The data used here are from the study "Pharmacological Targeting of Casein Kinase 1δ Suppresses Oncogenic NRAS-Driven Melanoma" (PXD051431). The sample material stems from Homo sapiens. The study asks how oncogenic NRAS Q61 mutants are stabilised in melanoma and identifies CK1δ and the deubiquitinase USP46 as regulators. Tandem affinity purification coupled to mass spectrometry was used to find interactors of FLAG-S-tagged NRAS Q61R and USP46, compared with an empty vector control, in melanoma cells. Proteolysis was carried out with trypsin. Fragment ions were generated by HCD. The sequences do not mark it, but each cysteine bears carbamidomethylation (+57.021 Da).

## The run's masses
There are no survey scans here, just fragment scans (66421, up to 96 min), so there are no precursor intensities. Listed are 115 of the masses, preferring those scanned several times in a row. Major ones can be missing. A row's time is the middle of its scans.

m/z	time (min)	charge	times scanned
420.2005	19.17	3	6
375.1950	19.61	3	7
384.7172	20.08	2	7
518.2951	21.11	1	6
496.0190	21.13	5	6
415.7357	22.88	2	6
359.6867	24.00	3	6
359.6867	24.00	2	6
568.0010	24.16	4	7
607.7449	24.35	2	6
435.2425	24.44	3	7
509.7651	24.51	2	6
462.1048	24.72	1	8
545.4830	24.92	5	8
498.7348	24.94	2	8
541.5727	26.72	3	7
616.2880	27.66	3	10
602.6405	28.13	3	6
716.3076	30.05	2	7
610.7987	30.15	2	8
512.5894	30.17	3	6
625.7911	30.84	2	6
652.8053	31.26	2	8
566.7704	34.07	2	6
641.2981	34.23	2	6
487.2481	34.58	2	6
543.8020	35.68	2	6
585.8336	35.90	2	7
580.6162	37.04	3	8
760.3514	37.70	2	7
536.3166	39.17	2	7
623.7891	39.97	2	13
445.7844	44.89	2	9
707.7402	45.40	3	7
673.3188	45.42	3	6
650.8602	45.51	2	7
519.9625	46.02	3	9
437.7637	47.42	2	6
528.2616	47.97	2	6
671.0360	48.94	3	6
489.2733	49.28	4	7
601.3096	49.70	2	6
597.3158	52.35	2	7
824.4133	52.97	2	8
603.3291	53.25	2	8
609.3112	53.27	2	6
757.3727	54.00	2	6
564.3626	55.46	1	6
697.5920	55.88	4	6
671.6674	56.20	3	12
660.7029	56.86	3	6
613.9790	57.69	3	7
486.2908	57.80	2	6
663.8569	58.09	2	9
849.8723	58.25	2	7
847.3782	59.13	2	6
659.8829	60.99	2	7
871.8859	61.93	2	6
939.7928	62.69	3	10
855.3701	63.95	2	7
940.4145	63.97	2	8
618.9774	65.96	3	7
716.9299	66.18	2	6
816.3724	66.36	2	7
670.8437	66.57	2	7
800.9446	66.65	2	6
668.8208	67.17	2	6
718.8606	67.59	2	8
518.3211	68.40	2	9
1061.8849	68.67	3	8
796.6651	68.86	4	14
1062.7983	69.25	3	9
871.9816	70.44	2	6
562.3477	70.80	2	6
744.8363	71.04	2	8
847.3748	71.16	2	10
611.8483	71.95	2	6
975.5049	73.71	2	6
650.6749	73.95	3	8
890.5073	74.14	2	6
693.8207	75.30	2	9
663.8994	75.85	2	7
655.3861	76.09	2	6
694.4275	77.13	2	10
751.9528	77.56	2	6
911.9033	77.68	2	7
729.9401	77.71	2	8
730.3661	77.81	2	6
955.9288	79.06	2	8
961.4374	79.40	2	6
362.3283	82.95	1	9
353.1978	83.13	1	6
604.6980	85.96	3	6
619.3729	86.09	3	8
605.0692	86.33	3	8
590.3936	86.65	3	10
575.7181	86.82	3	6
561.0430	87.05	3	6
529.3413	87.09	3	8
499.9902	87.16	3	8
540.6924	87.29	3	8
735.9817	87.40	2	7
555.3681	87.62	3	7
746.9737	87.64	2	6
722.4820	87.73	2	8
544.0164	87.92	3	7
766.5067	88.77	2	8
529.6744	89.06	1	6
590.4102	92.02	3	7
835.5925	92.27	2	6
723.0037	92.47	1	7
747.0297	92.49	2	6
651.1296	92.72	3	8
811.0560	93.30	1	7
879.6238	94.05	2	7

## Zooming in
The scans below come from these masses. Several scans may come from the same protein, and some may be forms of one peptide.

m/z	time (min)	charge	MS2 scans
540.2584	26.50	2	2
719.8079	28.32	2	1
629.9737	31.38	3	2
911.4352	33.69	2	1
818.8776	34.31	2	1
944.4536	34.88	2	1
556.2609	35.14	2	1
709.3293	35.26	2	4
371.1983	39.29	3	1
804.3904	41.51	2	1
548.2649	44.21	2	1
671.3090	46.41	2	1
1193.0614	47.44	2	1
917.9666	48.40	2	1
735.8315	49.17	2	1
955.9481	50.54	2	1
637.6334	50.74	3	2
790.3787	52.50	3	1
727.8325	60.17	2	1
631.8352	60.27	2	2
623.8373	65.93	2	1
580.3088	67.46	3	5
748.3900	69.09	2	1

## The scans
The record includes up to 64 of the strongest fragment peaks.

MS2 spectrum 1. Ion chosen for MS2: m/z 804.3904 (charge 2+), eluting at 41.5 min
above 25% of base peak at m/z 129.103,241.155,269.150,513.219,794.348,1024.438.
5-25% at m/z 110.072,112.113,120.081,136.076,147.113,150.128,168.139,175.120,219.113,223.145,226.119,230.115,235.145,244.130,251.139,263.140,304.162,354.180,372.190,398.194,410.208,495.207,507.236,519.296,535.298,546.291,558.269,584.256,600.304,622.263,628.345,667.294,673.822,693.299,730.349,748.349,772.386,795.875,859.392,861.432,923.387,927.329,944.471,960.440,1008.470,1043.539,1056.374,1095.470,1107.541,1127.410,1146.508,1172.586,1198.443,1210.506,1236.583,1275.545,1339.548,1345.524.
Identified fragments: 175.120 -> y1+, 304.162 -> y2+, 546.291 -> y4+, 748.349 -> y6+, 861.432 -> y7+, 1008.470 -> y8+, 1107.541 -> y9+, 1236.583 -> y10+, 244.130 -> b2+, 372.190 -> b3+, 600.304 -> b5+, 944.471 -> y8-CH4SO+, 1043.539 -> y9-CH4SO+, 1172.586 -> y10-CH4SO+, 673.822 -> y11-H2O++, 226.119 -> b2-H2O+, 354.180 -> b3-H2O+, 772.386 -> precursor-CH4SO++, 795.875 -> precursor-NH3++
Putative peptide: N[Deamidated]KQEVM[Oxidation]ISDLEER
How sure: high
Runners-up: -

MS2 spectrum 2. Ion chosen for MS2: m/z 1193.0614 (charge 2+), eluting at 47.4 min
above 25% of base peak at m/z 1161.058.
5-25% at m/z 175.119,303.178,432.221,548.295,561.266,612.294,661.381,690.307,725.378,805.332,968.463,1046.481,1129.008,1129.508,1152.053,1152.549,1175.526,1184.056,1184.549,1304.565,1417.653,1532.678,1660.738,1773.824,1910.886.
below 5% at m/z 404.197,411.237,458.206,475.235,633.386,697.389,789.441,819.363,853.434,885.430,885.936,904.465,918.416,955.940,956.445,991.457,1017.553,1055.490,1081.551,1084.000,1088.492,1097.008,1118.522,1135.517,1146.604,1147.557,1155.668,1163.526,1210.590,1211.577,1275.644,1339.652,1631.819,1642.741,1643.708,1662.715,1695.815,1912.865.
Identified fragments: 175.119 -> y1+, 303.178 -> y3+, 432.221 -> y4+, 561.266 -> y5+, 690.307 -> y6+, 805.332 -> y7+, 918.416 -> y8+, 1046.481 -> y9+, 1175.526 -> y10+, 1304.565 -> y11+, 1417.653 -> y12+, 1532.678 -> y13+, 1660.738 -> y14+, 1773.824 -> y15+, 1910.886 -> y16+, 955.940 -> y16++, 991.457 -> y17++, 1055.490 -> y18++, 1129.008 -> y19++, 404.197 -> b3+, 475.235 -> b4+, 612.294 -> b5+, 725.378 -> b6+, 853.434 -> b7+, 968.463 -> b8+, 1081.551 -> b9+, 1210.590 -> b10+, 1339.652 -> b11+, 1695.815 -> b14+, 1642.741 -> y14-H2O+, 1643.708 -> y14-NH3+, 411.237 -> b4-CH4SO+, 458.206 -> b4-NH3+, 548.295 -> b5-CH4SO+, 661.381 -> b6-CH4SO+, 789.441 -> b7-CH4SO+, 904.465 -> b8-CH4SO+, 1017.553 -> b9-CH4SO+, 1275.644 -> b11-CH4SO+, 1097.008 -> b19-H2O++, 697.389 -> a6+, 1161.058 -> precursor-CH4SO++, 1184.056 -> precursor-H2O++, 1184.549 -> precursor-NH3++, 956.445 -> y16++ M+1, 1129.508 -> y19++ M+1
Putative peptide: KM[Oxidation]QAHIQDLEEQLDEEEGAR
How sure: high
Runners-up: -

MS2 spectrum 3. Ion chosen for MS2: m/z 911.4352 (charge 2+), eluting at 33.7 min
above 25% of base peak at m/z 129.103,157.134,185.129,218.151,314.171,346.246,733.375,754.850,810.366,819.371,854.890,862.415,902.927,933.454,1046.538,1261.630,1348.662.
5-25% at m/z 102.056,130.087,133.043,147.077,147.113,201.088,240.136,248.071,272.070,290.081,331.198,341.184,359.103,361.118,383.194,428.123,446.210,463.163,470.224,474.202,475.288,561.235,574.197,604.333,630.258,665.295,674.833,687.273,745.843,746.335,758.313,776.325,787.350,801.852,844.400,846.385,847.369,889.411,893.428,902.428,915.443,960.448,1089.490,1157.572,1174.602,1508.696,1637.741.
Identified fragments: 147.113 -> y1+, 218.151 -> y2+, 346.246 -> y3+, 475.288 -> y4+, 604.333 -> y5+, 733.375 -> y6+, 862.415 -> y7+, 933.454 -> y8+, 1046.538 -> y9+, 1174.602 -> y10+, 1261.630 -> y11+, 1348.662 -> y12+, 674.833 -> y12++, 1508.696 -> y13+, 754.850 -> y13++, 1637.741 -> y14+, 819.371 -> y14++, 854.890 -> y15++, 185.129 -> b2+, 314.171 -> b3+, 474.202 -> b4+, 561.235 -> b5+, 776.325 -> b7+, 889.411 -> b8+, 960.448 -> b9+, 1089.490 -> b10+, 129.103 -> y1-H2O+, 130.087 -> y1-NH3+, 844.400 -> y7-H2O+, 915.443 -> y8-H2O+, 1157.572 -> y10-NH3+, 745.843 -> y13-H2O++, 746.335 -> y13-NH3++, 810.366 -> y14-H2O++, 846.385 -> y15-NH3++, 630.258 -> b6-H2O+, 758.313 -> b7-H2O+, 157.134 -> a2+, 446.210 -> a4+, 902.428 -> precursor-H2O++, 902.927 -> precursor-NH3++, 201.088 -> internal AE, 248.071 -> internal CS, 272.070 -> internal EC-H2O, 290.081 -> internal EC, 361.118 -> internal AEC, 463.163 -> internal CSSQ, 102.056 -> immonium E, 133.043 -> immonium C(cam)
Putative peptide: IAECSSQLAEEEEKAK
How sure: high
Runners-up: -

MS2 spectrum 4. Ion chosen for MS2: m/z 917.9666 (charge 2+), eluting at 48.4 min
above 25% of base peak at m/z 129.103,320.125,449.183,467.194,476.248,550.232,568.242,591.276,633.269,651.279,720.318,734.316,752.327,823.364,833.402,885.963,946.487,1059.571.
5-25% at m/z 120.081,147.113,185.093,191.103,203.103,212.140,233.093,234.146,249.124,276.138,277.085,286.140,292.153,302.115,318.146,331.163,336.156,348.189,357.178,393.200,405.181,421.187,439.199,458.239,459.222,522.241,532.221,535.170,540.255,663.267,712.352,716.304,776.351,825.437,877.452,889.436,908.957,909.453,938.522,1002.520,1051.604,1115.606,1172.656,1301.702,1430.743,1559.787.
Identified fragments: 147.113 -> y1+, 234.146 -> y2+, 348.189 -> y3+, 476.248 -> y4+, 591.276 -> y5+, 720.318 -> y6+, 833.402 -> y7+, 946.487 -> y8+, 1059.571 -> y9+, 1172.656 -> y10+, 1301.702 -> y11+, 1430.743 -> y12+, 1559.787 -> y13+, 276.138 -> b2+, 405.181 -> b3+, 663.267 -> b5+, 776.351 -> b6+, 889.436 -> b7+, 1002.520 -> b8+, 1115.606 -> b9+, 129.103 -> y1-H2O+, 331.163 -> y3-NH3+, 458.239 -> y4-H2O+, 459.222 -> y4-NH3+, 212.140 -> b2-CH4SO+, 712.352 -> b6-CH4SO+, 825.437 -> b7-CH4SO+, 938.522 -> b8-CH4SO+, 1051.604 -> b9-CH4SO+, 885.963 -> precursor-CH4SO++, 908.957 -> precursor-H2O++, 909.453 -> precursor-NH3++, 535.170 -> internal M[Oxidation]EEE
Putative peptide: KM[Oxidation]EEEILLLEDQNSK
How sure: high
Runners-up: -

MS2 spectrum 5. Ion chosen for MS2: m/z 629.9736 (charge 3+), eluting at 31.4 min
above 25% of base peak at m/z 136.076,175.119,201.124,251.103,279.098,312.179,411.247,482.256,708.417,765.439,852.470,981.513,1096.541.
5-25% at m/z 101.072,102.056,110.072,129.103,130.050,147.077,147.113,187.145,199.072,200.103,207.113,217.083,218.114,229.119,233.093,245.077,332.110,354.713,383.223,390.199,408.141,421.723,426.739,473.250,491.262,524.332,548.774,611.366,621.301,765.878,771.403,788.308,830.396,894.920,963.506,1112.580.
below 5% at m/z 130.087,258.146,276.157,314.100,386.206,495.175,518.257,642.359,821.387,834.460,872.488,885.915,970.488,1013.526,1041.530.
Identified fragments: 147.113 -> y1+, 276.157 -> y2+, 390.199 -> y3+, 518.257 -> y4+, 872.488 -> y7+, 765.878 -> y12++, 830.396 -> y13++, 894.920 -> y14++, 229.119 -> b2+, 129.103 -> y1-H2O+, 130.087 -> y1-NH3+, 258.146 -> y2-H2O+, 970.488 -> y8-NH3+, 821.387 -> y13-H2O++, 885.915 -> y14-H2O++, 201.124 -> a2+, 101.072 -> immonium Q, 102.056 -> immonium E
Putative peptide: VEEEEERN[Deamidated]QILQNEK
How sure: fairly high
Runners-up: -

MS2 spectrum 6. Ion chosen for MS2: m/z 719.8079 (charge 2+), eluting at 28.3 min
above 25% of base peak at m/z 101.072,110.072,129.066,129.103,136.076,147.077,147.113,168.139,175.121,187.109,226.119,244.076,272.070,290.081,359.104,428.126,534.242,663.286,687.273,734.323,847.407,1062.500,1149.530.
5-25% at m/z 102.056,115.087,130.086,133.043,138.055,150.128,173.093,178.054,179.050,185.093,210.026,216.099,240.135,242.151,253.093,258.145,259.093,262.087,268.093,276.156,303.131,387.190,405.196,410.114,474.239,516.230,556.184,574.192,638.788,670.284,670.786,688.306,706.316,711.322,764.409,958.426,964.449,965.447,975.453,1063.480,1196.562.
Identified fragments: 147.113 -> y1+, 276.156 -> y2+, 405.196 -> y3+, 534.242 -> y4+, 663.286 -> y5+, 734.323 -> y6+, 847.407 -> y7+, 1062.500 -> y9+, 1149.530 -> y10+, 290.081 -> b2+, 129.103 -> y1-H2O+, 130.086 -> y1-NH3+, 258.145 -> y2-H2O+, 387.190 -> y3-H2O+, 516.230 -> y4-H2O+, 272.070 -> b2-H2O+, 359.104 -> b3-H2O+, 574.192 -> b5-H2O+, 687.273 -> b6-H2O+, 102.056 -> a1+, 262.087 -> a2+, 216.099 -> internal SQ, 242.151 -> internal QL, 259.093 -> internal EE, 303.131 -> internal SSQ, 101.072 -> immonium Q, 133.043 -> immonium C(cam)
Putative peptide: ECSSQLAEEEEK
How sure: high
Runners-up: -

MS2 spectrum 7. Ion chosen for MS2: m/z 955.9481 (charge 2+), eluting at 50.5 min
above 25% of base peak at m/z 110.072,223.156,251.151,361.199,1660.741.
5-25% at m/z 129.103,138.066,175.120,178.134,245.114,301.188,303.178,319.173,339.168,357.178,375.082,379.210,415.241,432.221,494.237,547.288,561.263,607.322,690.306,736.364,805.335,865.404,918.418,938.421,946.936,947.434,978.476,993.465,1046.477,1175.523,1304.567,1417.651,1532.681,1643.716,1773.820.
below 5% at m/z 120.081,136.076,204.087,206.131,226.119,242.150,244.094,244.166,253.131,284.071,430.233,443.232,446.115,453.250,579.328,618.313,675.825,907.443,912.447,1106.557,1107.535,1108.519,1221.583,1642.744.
Relative to scan 2, the neutral mass is about 474.23 Da lighter. The peaks in common include scan 2's y8+, y9+, y10+, y11+, y12+, y13+, y14+ and y15+. Shifted by that mass: scan 2's b6+ to 251.151 (b2+ here), b7+ to 379.210 (b3+ here), b8+ to 494.237 (b4+ here), b9+ to 607.322 (b5+ here), b10+ to 736.364 (b6+ here).
Identified fragments: 175.120 -> y1+, 303.178 -> y3+, 432.221 -> y4+, 561.263 -> y5+, 690.306 -> y6+, 805.335 -> y7+, 918.418 -> y8+, 1046.477 -> y9+, 1175.523 -> y10+, 1304.567 -> y11+, 1417.651 -> y12+, 1532.681 -> y13+, 1660.741 -> y14+, 1773.820 -> y15+, 251.151 -> b2+, 379.210 -> b3+, 494.237 -> b4+, 607.322 -> b5+, 736.364 -> b6+, 865.404 -> b7+, 993.465 -> b8+, 1106.557 -> b9+, 1221.583 -> b10+, 1643.716 -> y14-NH3+, 361.199 -> b3-H2O+, 223.156 -> a2+, 579.328 -> a5+, 946.936 -> precursor-H2O++, 947.434 -> precursor-NH3++, 242.150 -> internal IQ, 244.094 -> internal QD, 357.178 -> internal IQD, 110.072 -> immonium H
Putative peptide: HIQDLEEQLDEEEGAR
How sure: high
Runners-up: -

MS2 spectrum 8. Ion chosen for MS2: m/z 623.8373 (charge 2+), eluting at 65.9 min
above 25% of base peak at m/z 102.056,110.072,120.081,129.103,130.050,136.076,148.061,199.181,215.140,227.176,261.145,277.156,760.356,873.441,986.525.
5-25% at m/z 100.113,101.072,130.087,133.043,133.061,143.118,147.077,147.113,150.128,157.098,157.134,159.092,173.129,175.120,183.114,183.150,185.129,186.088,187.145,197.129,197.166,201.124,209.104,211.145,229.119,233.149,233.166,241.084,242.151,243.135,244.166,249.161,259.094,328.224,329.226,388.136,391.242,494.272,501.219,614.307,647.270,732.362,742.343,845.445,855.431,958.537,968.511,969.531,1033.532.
Identified fragments: 148.061 -> y1+, 261.145 -> y2+, 647.270 -> b5+, 760.356 -> b6+, 873.441 -> b7+, 986.525 -> b8+, 130.050 -> y1-H2O+, 243.135 -> y2-H2O+, 742.343 -> b6-H2O+, 855.431 -> b7-H2O+, 968.511 -> b8-H2O+, 732.362 -> a6+, 845.445 -> a7+, 199.181 -> internal IL-CO, 227.176 -> internal IL, 241.084 -> internal EE-H2O, 259.094 -> internal EE, 388.136 -> internal EEE, 501.219 -> internal EEEI, 102.056 -> immonium E
Putative peptide: KMEEEILLLE
How sure: high
Runners-up: -

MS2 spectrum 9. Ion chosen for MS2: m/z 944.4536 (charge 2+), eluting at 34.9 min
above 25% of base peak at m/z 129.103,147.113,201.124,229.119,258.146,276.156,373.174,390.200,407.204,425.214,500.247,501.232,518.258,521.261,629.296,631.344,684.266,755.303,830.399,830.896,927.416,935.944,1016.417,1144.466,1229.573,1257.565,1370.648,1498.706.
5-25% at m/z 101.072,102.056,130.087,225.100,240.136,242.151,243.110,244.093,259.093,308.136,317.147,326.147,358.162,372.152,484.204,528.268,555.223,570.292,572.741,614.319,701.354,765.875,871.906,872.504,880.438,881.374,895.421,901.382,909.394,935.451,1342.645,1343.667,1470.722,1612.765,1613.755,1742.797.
Same neutral mass as scan 5, at another charge, but 4 min later. Shared peaks include scan 5's b2+, y1+, y2+, y3+, y4+, y12++ and y13++.
Identified fragments: 147.113 -> y1+, 276.156 -> y2+, 390.200 -> y3+, 518.258 -> y4+, 631.344 -> y5+, 701.354 -> y11++, 765.875 -> y12++, 830.399 -> y13++, 229.119 -> b2+, 358.162 -> b3+, 1016.417 -> b8+, 572.741 -> b9++, 1257.565 -> b10+, 1370.648 -> b11+, 1498.706 -> b12+, 129.103 -> y1-H2O+, 130.087 -> y1-NH3+, 258.146 -> y2-H2O+, 373.174 -> y3-NH3+, 500.247 -> y4-H2O+, 501.232 -> y4-NH3+, 614.319 -> y5-NH3+, 201.124 -> a2+, 1229.573 -> a10+, 1342.645 -> a11+, 935.451 -> precursor-H2O++, 935.944 -> precursor-NH3++, 242.151 -> internal QI, 243.110 -> internal QN, 244.093 -> internal N[Deamidated]Q, 259.093 -> internal EE, 372.152 -> internal QNE, 101.072 -> immonium Q, 102.056 -> immonium E, 830.896 -> y13++ M+1
Putative peptide: VEEEEERN[Deamidated]QILQNEK
How sure: high
Runners-up: -

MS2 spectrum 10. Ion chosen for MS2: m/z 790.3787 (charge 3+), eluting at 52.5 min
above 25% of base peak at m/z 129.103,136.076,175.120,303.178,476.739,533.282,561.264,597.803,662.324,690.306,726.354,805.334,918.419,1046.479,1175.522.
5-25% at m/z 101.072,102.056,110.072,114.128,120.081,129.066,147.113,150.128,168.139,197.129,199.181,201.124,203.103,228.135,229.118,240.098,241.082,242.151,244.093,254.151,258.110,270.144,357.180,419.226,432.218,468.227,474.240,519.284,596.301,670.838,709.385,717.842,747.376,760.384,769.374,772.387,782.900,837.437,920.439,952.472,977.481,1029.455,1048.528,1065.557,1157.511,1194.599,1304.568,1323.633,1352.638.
Against scan 2, the neutral mass is about 15.99 Da lighter. The peaks in common include scan 2's y4+, y5+, y6+, y7+, y8+, y9+, y10+ and y11+. Moved by the same mass: that scan's b5+ to 596.301, b6+ to 709.385, b7+ to 837.437, b8+ to 952.472, b9+ to 1065.557.
Identified fragments: 175.120 -> y1+, 303.178 -> y3+, 432.218 -> y4+, 561.264 -> y5+, 690.306 -> y6+, 805.334 -> y7+, 918.419 -> y8+, 1046.479 -> y9+, 1175.522 -> y10+, 1304.568 -> y11+, 596.301 -> b5+, 709.385 -> b6+, 837.437 -> b7+, 419.226 -> b7++, 952.472 -> b8+, 476.739 -> b8++, 1065.557 -> b9+, 533.282 -> b9++, 1194.599 -> b10+, 597.803 -> b10++, 1323.633 -> b11+, 662.324 -> b11++, 726.354 -> b12++, 782.900 -> b13++, 1029.455 -> y9-NH3+, 1157.511 -> y10-H2O+, 468.227 -> b8-NH3++, 1048.528 -> b9-NH3+, 717.842 -> b12-NH3++, 129.066 -> internal GA, 201.124 -> internal DL-CO, 229.118 -> internal DL, 240.098 -> internal EQ-H2O, 242.151 -> internal IQ, 244.093 -> internal QD, 258.110 -> internal EQ, 357.180 -> internal IQD, 101.072 -> immonium Q, 102.056 -> immonium E, 110.072 -> immonium H
Putative peptide: KMQAHIQDLEEQLDEEEGAR
How sure: high
Runners-up: -

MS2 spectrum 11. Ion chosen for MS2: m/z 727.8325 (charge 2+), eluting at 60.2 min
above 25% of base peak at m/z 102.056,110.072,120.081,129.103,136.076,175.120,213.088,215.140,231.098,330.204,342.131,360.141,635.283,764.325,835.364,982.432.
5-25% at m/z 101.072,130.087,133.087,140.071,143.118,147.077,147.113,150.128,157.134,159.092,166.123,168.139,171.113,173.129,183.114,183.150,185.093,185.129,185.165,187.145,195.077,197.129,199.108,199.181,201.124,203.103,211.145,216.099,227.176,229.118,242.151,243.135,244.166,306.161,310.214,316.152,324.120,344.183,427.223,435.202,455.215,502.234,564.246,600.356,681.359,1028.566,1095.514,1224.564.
Identified fragments: 175.120 -> y1+, 306.161 -> y2+, 435.202 -> y3+, 564.246 -> y4+, 635.283 -> y5+, 764.325 -> y6+, 835.364 -> y7+, 982.432 -> y8+, 1095.514 -> y9+, 1224.564 -> y10+, 231.098 -> b2+, 360.141 -> b3+, 213.088 -> b2-H2O+, 342.131 -> b3-H2O+, 455.215 -> b4-H2O+, 102.056 -> a1+, 203.103 -> a2+, 215.140 -> internal EL-CO, 243.135 -> internal EL, 344.183 -> internal TEL, 120.081 -> immonium F
Putative peptide: ETELFAEAEEMR
How sure: high
Runners-up: -

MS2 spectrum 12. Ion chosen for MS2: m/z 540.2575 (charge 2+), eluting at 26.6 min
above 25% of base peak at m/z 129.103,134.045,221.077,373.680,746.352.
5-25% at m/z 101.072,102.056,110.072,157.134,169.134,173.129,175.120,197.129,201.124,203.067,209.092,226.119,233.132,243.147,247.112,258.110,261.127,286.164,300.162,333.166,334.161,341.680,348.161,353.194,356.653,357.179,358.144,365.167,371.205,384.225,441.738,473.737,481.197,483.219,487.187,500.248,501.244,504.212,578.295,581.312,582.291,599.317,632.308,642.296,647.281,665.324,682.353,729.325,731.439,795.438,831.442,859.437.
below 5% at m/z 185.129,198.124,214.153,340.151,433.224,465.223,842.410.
Identified fragments: 134.045 -> y1+, 221.077 -> y2+, 334.161 -> y3+, 481.197 -> y4+, 243.147 -> b2+, 371.205 -> b3+, 500.248 -> b4+, 599.317 -> b5+, 300.162 -> b5++, 746.352 -> b6+, 373.680 -> b6++, 859.437 -> b7+, 473.737 -> b8++, 203.067 -> y2-H2O+, 226.119 -> b2-NH3+, 353.194 -> b3-H2O+, 483.219 -> b4-NH3+, 581.312 -> b5-H2O+, 582.291 -> b5-NH3+, 682.353 -> b6-CH4SO+, 729.325 -> b6-NH3+, 365.167 -> b6-NH3++, 795.438 -> b7-CH4SO+, 842.410 -> b7-NH3+, 465.223 -> b8-NH3++, 831.442 -> a7+, 173.129 -> internal IS-CO, 201.124 -> internal IS, 233.132 -> internal M[Oxidation]I-CO, 247.112 -> internal VM[Oxidation], 258.110 -> internal QE, 261.127 -> internal M[Oxidation]I, 348.161 -> internal M[Oxidation]IS, 357.179 -> internal QEV, 504.212 -> internal QEVM[Oxidation], 101.072 -> immonium Q, 102.056 -> immonium E
Putative peptide: NKQEVM[Oxidation]ISD
How sure: high
Runners-up: -

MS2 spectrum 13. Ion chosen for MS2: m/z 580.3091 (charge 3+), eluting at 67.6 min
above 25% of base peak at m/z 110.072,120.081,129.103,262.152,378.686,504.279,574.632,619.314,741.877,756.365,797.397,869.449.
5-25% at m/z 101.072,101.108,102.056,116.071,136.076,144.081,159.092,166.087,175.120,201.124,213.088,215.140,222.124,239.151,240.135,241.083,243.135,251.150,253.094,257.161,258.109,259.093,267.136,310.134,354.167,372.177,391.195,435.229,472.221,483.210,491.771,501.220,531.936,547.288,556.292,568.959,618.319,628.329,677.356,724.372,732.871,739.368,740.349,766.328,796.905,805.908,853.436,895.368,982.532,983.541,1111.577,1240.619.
Identified fragments: 175.120 -> y1+, 262.152 -> y2+, 391.195 -> y3+, 504.279 -> y4+, 756.365 -> y6+, 378.686 -> y6++, 869.449 -> y7+, 435.229 -> y7++, 982.532 -> y8+, 491.771 -> y8++, 1111.577 -> y9+, 556.292 -> y9++, 1240.619 -> y10+, 677.356 -> y11++, 741.877 -> y12++, 805.908 -> y13++, 257.161 -> b2+, 628.329 -> b5+, 983.541 -> b8+, 618.319 -> b10++, 547.288 -> y9-H2O++, 732.871 -> y12-H2O++, 796.905 -> y13-H2O++, 797.397 -> y13-NH3++, 239.151 -> b2-H2O+, 240.135 -> b2-NH3+, 740.349 -> b6-NH3+, 853.436 -> b7-NH3+, 101.108 -> a1+, 574.632 -> precursor-NH3+++, 215.140 -> internal EL-CO, 241.083 -> internal EE-H2O, 243.135 -> internal EL, 251.150 -> internal LH, 253.094 -> internal HD, 258.109 -> internal QE, 259.093 -> internal EE, 354.167 -> internal ELE-H2O, 372.177 -> internal ELE, 501.220 -> internal ELEE, 101.072 -> immonium Q, 102.056 -> immonium E, 110.072 -> immonium H
Putative peptide: KQELEEILHDLESR
How sure: high
Runners-up: -

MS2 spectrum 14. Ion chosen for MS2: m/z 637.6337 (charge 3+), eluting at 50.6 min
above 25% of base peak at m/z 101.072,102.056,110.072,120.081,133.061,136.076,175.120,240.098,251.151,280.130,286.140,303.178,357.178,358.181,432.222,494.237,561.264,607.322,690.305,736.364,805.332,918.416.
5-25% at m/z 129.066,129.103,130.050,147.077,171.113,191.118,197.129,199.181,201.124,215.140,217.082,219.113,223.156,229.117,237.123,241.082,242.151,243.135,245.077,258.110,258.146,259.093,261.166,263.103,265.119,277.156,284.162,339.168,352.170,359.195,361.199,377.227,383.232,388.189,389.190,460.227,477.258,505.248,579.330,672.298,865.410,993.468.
The same neutral mass as scan 7, at another charge and at about the same time. The peaks in common include scan 7's b8+, y1+, y3+, y4+, y5+, y6+, y7+ and y8+.
Identified fragments: 175.120 -> y1+, 303.178 -> y3+, 432.222 -> y4+, 561.264 -> y5+, 690.305 -> y6+, 805.332 -> y7+, 918.416 -> y8+, 251.151 -> b2+, 494.237 -> b4+, 607.322 -> b5+, 736.364 -> b6+, 865.410 -> b7+, 993.468 -> b8+, 672.298 -> y6-H2O+, 361.199 -> b3-H2O+, 223.156 -> a2+, 579.330 -> a5+, 240.098 -> internal EGA-H2O, 258.110 -> internal EGA, 357.178 -> internal IQD, 101.072 -> immonium Q, 102.056 -> immonium E, 110.072 -> immonium H
Putative peptide: HIQDLEEQLDEEEGAR
How sure: high
Runners-up: -

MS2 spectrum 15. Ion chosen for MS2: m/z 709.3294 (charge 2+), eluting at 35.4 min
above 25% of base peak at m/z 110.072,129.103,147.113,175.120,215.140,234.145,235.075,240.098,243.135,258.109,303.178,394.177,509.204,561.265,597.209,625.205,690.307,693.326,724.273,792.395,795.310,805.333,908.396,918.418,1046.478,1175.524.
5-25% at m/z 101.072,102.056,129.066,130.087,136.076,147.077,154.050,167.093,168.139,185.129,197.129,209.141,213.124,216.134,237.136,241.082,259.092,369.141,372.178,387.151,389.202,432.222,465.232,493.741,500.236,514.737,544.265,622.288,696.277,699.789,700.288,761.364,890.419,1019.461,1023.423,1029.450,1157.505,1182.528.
Relative to scan 14, this peptide measures about 493.24 Da lighter. The peaks in common include scan 14's y1+, y3+, y4+, y5+, y6+, y7+ and y8+. Shifted by that mass: scan 14's b6+ to 243.135 (b2+ here), b7+ to 372.178 (b3+ here), b8+ to 500.236 (b4+ here).
Identified fragments: 175.120 -> y1+, 303.178 -> y3+, 432.222 -> y4+, 561.265 -> y5+, 690.307 -> y6+, 805.333 -> y7+, 918.418 -> y8+, 1046.478 -> y9+, 1175.524 -> y10+, 243.135 -> b2+, 372.178 -> b3+, 500.236 -> b4+, 1029.450 -> y9-NH3+, 514.737 -> y9-H2O++, 1157.505 -> y10-H2O+, 215.140 -> a2+, 240.098 -> internal EGA-H2O, 258.109 -> internal EGA, 369.141 -> internal EEQ-H2O, 387.151 -> internal EEQ, 101.072 -> immonium Q, 102.056 -> immonium E
Putative peptide: LEEQLDEEEGAR
How sure: high
Runners-up: -

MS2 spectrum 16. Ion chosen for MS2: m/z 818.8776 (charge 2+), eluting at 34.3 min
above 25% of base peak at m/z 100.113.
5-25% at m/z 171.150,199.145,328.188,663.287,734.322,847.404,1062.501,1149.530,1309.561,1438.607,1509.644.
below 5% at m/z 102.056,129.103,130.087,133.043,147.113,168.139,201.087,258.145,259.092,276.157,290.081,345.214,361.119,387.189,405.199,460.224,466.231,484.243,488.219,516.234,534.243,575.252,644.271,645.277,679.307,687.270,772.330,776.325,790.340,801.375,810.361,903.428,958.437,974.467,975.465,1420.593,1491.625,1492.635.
Identified fragments: no assignments
Putative peptide: not identified

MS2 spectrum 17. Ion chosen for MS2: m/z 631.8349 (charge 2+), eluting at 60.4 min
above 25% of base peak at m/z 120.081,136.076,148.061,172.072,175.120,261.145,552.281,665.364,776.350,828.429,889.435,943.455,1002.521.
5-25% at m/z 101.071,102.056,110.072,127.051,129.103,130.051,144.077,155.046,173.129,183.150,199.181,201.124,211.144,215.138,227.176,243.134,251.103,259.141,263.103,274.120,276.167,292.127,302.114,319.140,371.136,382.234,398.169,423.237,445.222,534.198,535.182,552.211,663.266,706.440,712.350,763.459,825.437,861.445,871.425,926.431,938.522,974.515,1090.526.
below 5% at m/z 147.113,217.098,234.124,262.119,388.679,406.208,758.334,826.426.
Relative to scan 8, this peptide measures about 16.00 Da heavier. Shared peaks include scan 8's y1+ and y2+. Moved by the same mass: scan 8's b5+ to 663.266, b6+ to 776.350, b7+ to 889.435, b8+ to 1002.521.
Identified fragments: 148.061 -> y1+, 261.145 -> y2+, 663.266 -> b5+, 776.350 -> b6+, 388.679 -> b6++, 889.435 -> b7+, 445.222 -> b7++, 1002.521 -> b8+, 130.051 -> y1-H2O+, 243.134 -> y2-H2O+, 712.350 -> b6-CH4SO+, 758.334 -> b6-H2O+, 825.437 -> b7-CH4SO+, 871.425 -> b7-H2O+, 938.522 -> b8-CH4SO+, 861.445 -> a7+, 102.056 -> immonium E
Putative peptide: KM[Oxidation]EEEILLLE
How sure: high
Runners-up: -

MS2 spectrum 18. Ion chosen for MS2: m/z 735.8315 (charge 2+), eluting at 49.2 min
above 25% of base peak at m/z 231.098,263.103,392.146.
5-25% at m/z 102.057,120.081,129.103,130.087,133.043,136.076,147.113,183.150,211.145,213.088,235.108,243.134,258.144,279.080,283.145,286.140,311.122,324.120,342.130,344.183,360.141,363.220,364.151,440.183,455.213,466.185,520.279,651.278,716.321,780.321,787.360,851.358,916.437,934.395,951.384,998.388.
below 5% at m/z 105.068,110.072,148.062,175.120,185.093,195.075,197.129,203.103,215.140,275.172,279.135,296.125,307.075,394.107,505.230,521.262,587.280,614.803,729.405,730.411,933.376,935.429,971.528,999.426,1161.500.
Relative to scan 11, the neutral mass is about 16.00 Da heavier. Recurring here: scan 11's b2+, b3+ and y1+. Shifted by that mass: that scan's y5+ to 651.278, y6+ to 780.321, y7+ to 851.358.
Identified fragments: 175.120 -> y1+, 651.278 -> y5+, 780.321 -> y6+, 851.358 -> y7+, 231.098 -> b2+, 360.141 -> b3+, 587.280 -> y5-CH4SO+, 716.321 -> y6-CH4SO+, 787.360 -> y7-CH4SO+, 213.088 -> b2-H2O+, 342.130 -> b3-H2O+, 455.213 -> b4-H2O+, 102.057 -> a1+, 203.103 -> a2+, 344.183 -> internal TEL, 120.081 -> immonium F
Putative peptide: ETELFAEAEEM[Oxidation]R
How sure: high
Runners-up: -

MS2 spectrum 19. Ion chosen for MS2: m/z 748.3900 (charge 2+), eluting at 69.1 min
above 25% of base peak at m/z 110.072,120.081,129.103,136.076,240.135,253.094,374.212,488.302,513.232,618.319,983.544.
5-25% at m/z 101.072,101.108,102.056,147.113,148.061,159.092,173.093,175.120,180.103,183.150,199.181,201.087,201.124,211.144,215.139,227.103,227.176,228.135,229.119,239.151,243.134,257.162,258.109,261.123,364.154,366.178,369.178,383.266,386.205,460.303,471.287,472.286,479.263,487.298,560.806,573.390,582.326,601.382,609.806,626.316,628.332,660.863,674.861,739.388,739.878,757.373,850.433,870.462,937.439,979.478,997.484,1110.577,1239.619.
Relative to scan 13, this peptide measures about 243.14 Da lighter. Shared peaks include scan 13's b2+, b5+, b8+ and b10++. Moved by the same mass: scan 13's y3+ to 148.061 (y1+ here), y6+ to 513.232 (y4+ here), y7+ to 626.316 (y5+ here), y10+ to 997.484 (y8+ here).
Identified fragments: 148.061 -> y1+, 513.232 -> y4+, 626.316 -> y5+, 997.484 -> y8+, 1110.577 -> y9+, 1239.619 -> y10+, 257.162 -> b2+, 386.205 -> b3+, 628.332 -> b5+, 757.373 -> b6+, 870.462 -> b7+, 983.544 -> b8+, 560.806 -> b9++, 618.319 -> b10++, 674.861 -> b11++, 243.134 -> y2-H2O+, 850.433 -> y7-H2O+, 979.478 -> y8-H2O+, 239.151 -> b2-H2O+, 240.135 -> b2-NH3+, 369.178 -> b3-NH3+, 609.806 -> b10-NH3++, 101.108 -> a1+, 739.878 -> precursor-NH3++, 199.181 -> internal IL-CO, 201.124 -> internal DL-CO, 227.176 -> internal IL, 229.119 -> internal DL, 253.094 -> internal HD, 258.109 -> internal QE, 366.178 -> internal LHD, 479.263 -> internal ILHD, 101.072 -> immonium Q, 102.056 -> immonium E, 110.072 -> immonium H
Putative peptide: KQELEEILHDLE
How sure: high
Runners-up: -

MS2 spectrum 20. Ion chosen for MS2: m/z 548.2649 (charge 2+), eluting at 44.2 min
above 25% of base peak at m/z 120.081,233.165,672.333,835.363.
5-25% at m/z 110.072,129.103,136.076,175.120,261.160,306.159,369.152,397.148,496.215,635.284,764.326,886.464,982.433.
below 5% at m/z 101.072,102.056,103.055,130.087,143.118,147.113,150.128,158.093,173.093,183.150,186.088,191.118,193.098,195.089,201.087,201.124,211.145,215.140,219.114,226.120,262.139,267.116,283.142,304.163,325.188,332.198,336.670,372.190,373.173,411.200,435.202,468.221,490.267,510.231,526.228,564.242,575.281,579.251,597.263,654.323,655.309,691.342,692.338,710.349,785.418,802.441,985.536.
Compared with scan 11, the neutral mass is about 359.14 Da lighter. The peaks in common include scan 11's y1+, y2+, y3+, y4+, y5+, y6+, y7+ and y8+.
Identified fragments: 175.120 -> y1+, 306.159 -> y2+, 435.202 -> y3+, 564.242 -> y4+, 635.284 -> y5+, 764.326 -> y6+, 835.363 -> y7+, 982.433 -> y8+, 261.160 -> b2+, 332.198 -> b3+, 158.093 -> y1-NH3+, 233.165 -> a2+, 173.093 -> internal AE-CO, 191.118 -> internal FA-CO, 201.087 -> internal AE, 219.114 -> internal FA, 102.056 -> immonium E, 120.081 -> immonium F
Putative peptide: LFAEAEEMR
How sure: high
Runners-up: -

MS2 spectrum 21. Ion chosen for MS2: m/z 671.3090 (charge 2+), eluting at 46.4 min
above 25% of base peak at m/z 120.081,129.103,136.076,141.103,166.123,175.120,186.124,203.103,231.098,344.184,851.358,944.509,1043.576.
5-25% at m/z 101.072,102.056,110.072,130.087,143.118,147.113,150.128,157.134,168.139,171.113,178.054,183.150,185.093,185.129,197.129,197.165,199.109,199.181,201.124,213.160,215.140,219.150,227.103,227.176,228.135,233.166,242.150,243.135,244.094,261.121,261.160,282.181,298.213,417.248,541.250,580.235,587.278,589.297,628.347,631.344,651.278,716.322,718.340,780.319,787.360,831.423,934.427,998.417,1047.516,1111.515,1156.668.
Compared with scan 18, this peptide measures about 129.05 Da lighter. Recurring here: scan 18's y1+, y5+, y6+ and y7+. Moved by the same mass: that scan's b3+ to 231.098 (b2+ here).
Identified fragments: 175.120 -> y1+, 580.235 -> y4+, 651.278 -> y5+, 780.319 -> y6+, 851.358 -> y7+, 998.417 -> y8+, 1111.515 -> y9+, 231.098 -> b2+, 344.184 -> b3+, 587.278 -> y5-CH4SO+, 716.322 -> y6-CH4SO+, 787.360 -> y7-CH4SO+, 934.427 -> y8-CH4SO+, 1047.516 -> y9-CH4SO+, 203.103 -> a2+, 102.056 -> immonium E, 120.081 -> immonium F
Putative peptide: TELFAEAEEM[Oxidation]R
How sure: high
Runners-up: -

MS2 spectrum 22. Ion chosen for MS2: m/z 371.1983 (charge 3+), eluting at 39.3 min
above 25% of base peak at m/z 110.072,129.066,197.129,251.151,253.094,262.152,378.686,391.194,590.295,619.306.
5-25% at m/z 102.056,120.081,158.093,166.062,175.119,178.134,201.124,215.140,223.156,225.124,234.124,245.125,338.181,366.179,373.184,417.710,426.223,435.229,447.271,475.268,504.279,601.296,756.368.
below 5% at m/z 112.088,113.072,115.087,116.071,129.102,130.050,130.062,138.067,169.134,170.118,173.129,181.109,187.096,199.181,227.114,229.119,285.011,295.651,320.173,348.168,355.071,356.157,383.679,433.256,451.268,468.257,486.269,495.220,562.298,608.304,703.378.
Relative to scan 13, the neutral mass is about 627.33 Da lighter. Recurring here: scan 13's y1+, y2+, y3+, y4+, y6+, y6++ and y7++.
Identified fragments: 175.119 -> y1+, 262.152 -> y2+, 391.194 -> y3+, 504.279 -> y4+, 619.306 -> y5+, 756.368 -> y6+, 378.686 -> y6++, 435.229 -> y7++, 608.304 -> b5+, 158.093 -> y1-NH3+, 245.125 -> y2-NH3+, 373.184 -> y3-H2O+, 187.096 -> y3-H2O++, 486.269 -> y4-H2O+, 601.296 -> y5-H2O+, 426.223 -> y7-H2O++, 225.124 -> b2-H2O+, 475.268 -> b4-H2O+, 590.295 -> b5-H2O+, 295.651 -> b5-H2O++, 703.378 -> b6-H2O+, 102.056 -> a1+, 215.140 -> a2+, 201.124 -> internal DL-CO, 223.156 -> internal LH-CO, 229.119 -> internal DL, 251.151 -> internal LH, 253.094 -> internal HD, 366.179 -> internal LHD, 495.220 -> internal HDLE, 110.072 -> immonium H, 112.088 -> immonium R-NH3
Putative peptide: EILHDLESR
How sure: high
Runners-up: -

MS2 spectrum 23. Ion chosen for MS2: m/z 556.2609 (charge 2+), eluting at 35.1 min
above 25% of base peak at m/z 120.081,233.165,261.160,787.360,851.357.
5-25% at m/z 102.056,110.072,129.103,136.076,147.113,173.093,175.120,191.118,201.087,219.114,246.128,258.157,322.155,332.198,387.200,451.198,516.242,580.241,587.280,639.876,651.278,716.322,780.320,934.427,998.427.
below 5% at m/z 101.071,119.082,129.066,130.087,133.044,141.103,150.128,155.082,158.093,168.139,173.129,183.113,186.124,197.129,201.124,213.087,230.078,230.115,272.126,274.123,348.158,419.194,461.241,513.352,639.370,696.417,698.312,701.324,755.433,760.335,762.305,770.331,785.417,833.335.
Against scan 20, the neutral mass is about 15.99 Da heavier. Recurring here: scan 20's b2+, b3+ and y1+. Shifted by that mass: that scan's y2+ to 322.155, y3+ to 451.198, y4+ to 580.241, y5+ to 651.278, y6+ to 780.320.
Identified fragments: 175.120 -> y1+, 322.155 -> y2+, 451.198 -> y3+, 580.241 -> y4+, 651.278 -> y5+, 780.320 -> y6+, 851.357 -> y7+, 998.427 -> y8+, 261.160 -> b2+, 332.198 -> b3+, 461.241 -> b4+, 158.093 -> y1-NH3+, 258.157 -> y2-CH4SO+, 387.200 -> y3-CH4SO+, 516.242 -> y4-CH4SO+, 587.280 -> y5-CH4SO+, 716.322 -> y6-CH4SO+, 762.305 -> y6-H2O+, 787.360 -> y7-CH4SO+, 934.427 -> y8-CH4SO+, 233.165 -> a2+, 173.093 -> internal AE-CO, 191.118 -> internal FA-CO, 201.087 -> internal AE, 219.114 -> internal FA, 272.126 -> internal AEA, 348.158 -> internal FAE, 419.194 -> internal FAEA, 102.056 -> immonium E, 120.081 -> immonium F
Putative peptide: LFAEAEEM[Oxidation]R
How sure: high
Runners-up: -

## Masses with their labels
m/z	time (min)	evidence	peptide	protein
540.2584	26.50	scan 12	NKQEVM[Oxidation]ISD	MYH10
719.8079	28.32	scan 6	ECSSQLAEEEEK	MYH10
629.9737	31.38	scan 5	VEEEEERN[Deamidated]QILQNEK	MYH10
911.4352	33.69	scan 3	IAECSSQLAEEEEKAK	MYH10
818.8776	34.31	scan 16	unknown	-
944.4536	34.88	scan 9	VEEEEERN[Deamidated]QILQNEK	MYH10
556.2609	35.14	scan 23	LFAEAEEM[Oxidation]R	MYH10
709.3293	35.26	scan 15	LEEQLDEEEGAR	MYH10
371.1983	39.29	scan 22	EILHDLESR	MYH10
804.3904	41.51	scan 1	N[Deamidated]KQEVM[Oxidation]ISDLEER	MYH10
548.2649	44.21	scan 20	LFAEAEEMR	MYH10
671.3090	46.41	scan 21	TELFAEAEEM[Oxidation]R	MYH10
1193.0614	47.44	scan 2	KM[Oxidation]QAHIQDLEEQLDEEEGAR	MYH10
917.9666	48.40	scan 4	KM[Oxidation]EEEILLLEDQNSK	MYH10
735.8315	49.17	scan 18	ETELFAEAEEM[Oxidation]R	MYH10
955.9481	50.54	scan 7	HIQDLEEQLDEEEGAR	MYH10
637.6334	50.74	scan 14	HIQDLEEQLDEEEGAR	MYH10
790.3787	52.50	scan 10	KMQAHIQDLEEQLDEEEGAR	MYH10
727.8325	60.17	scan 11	ETELFAEAEEMR	MYH10
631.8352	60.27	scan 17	KM[Oxidation]EEEILLLE	MYH10
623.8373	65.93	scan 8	KMEEEILLLE	MYH10
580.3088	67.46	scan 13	KQELEEILHDLESR	MYH10
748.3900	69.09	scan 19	KQELEEILHDLE	MYH10

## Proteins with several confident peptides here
- Scans 1, 2, 3, 4, 5, 6, 7, 8, 9, 10, 11, 12, 13, 14, 15, 17, 18, 19, 20, 21, 22 and 23: 16 peptides of Myosin-10 (MYH10, P35580). These scans cover residues 899-910, 917-945, 947-966, 982-996, 1008-1023 and 1030-1042 of its 1976 residues.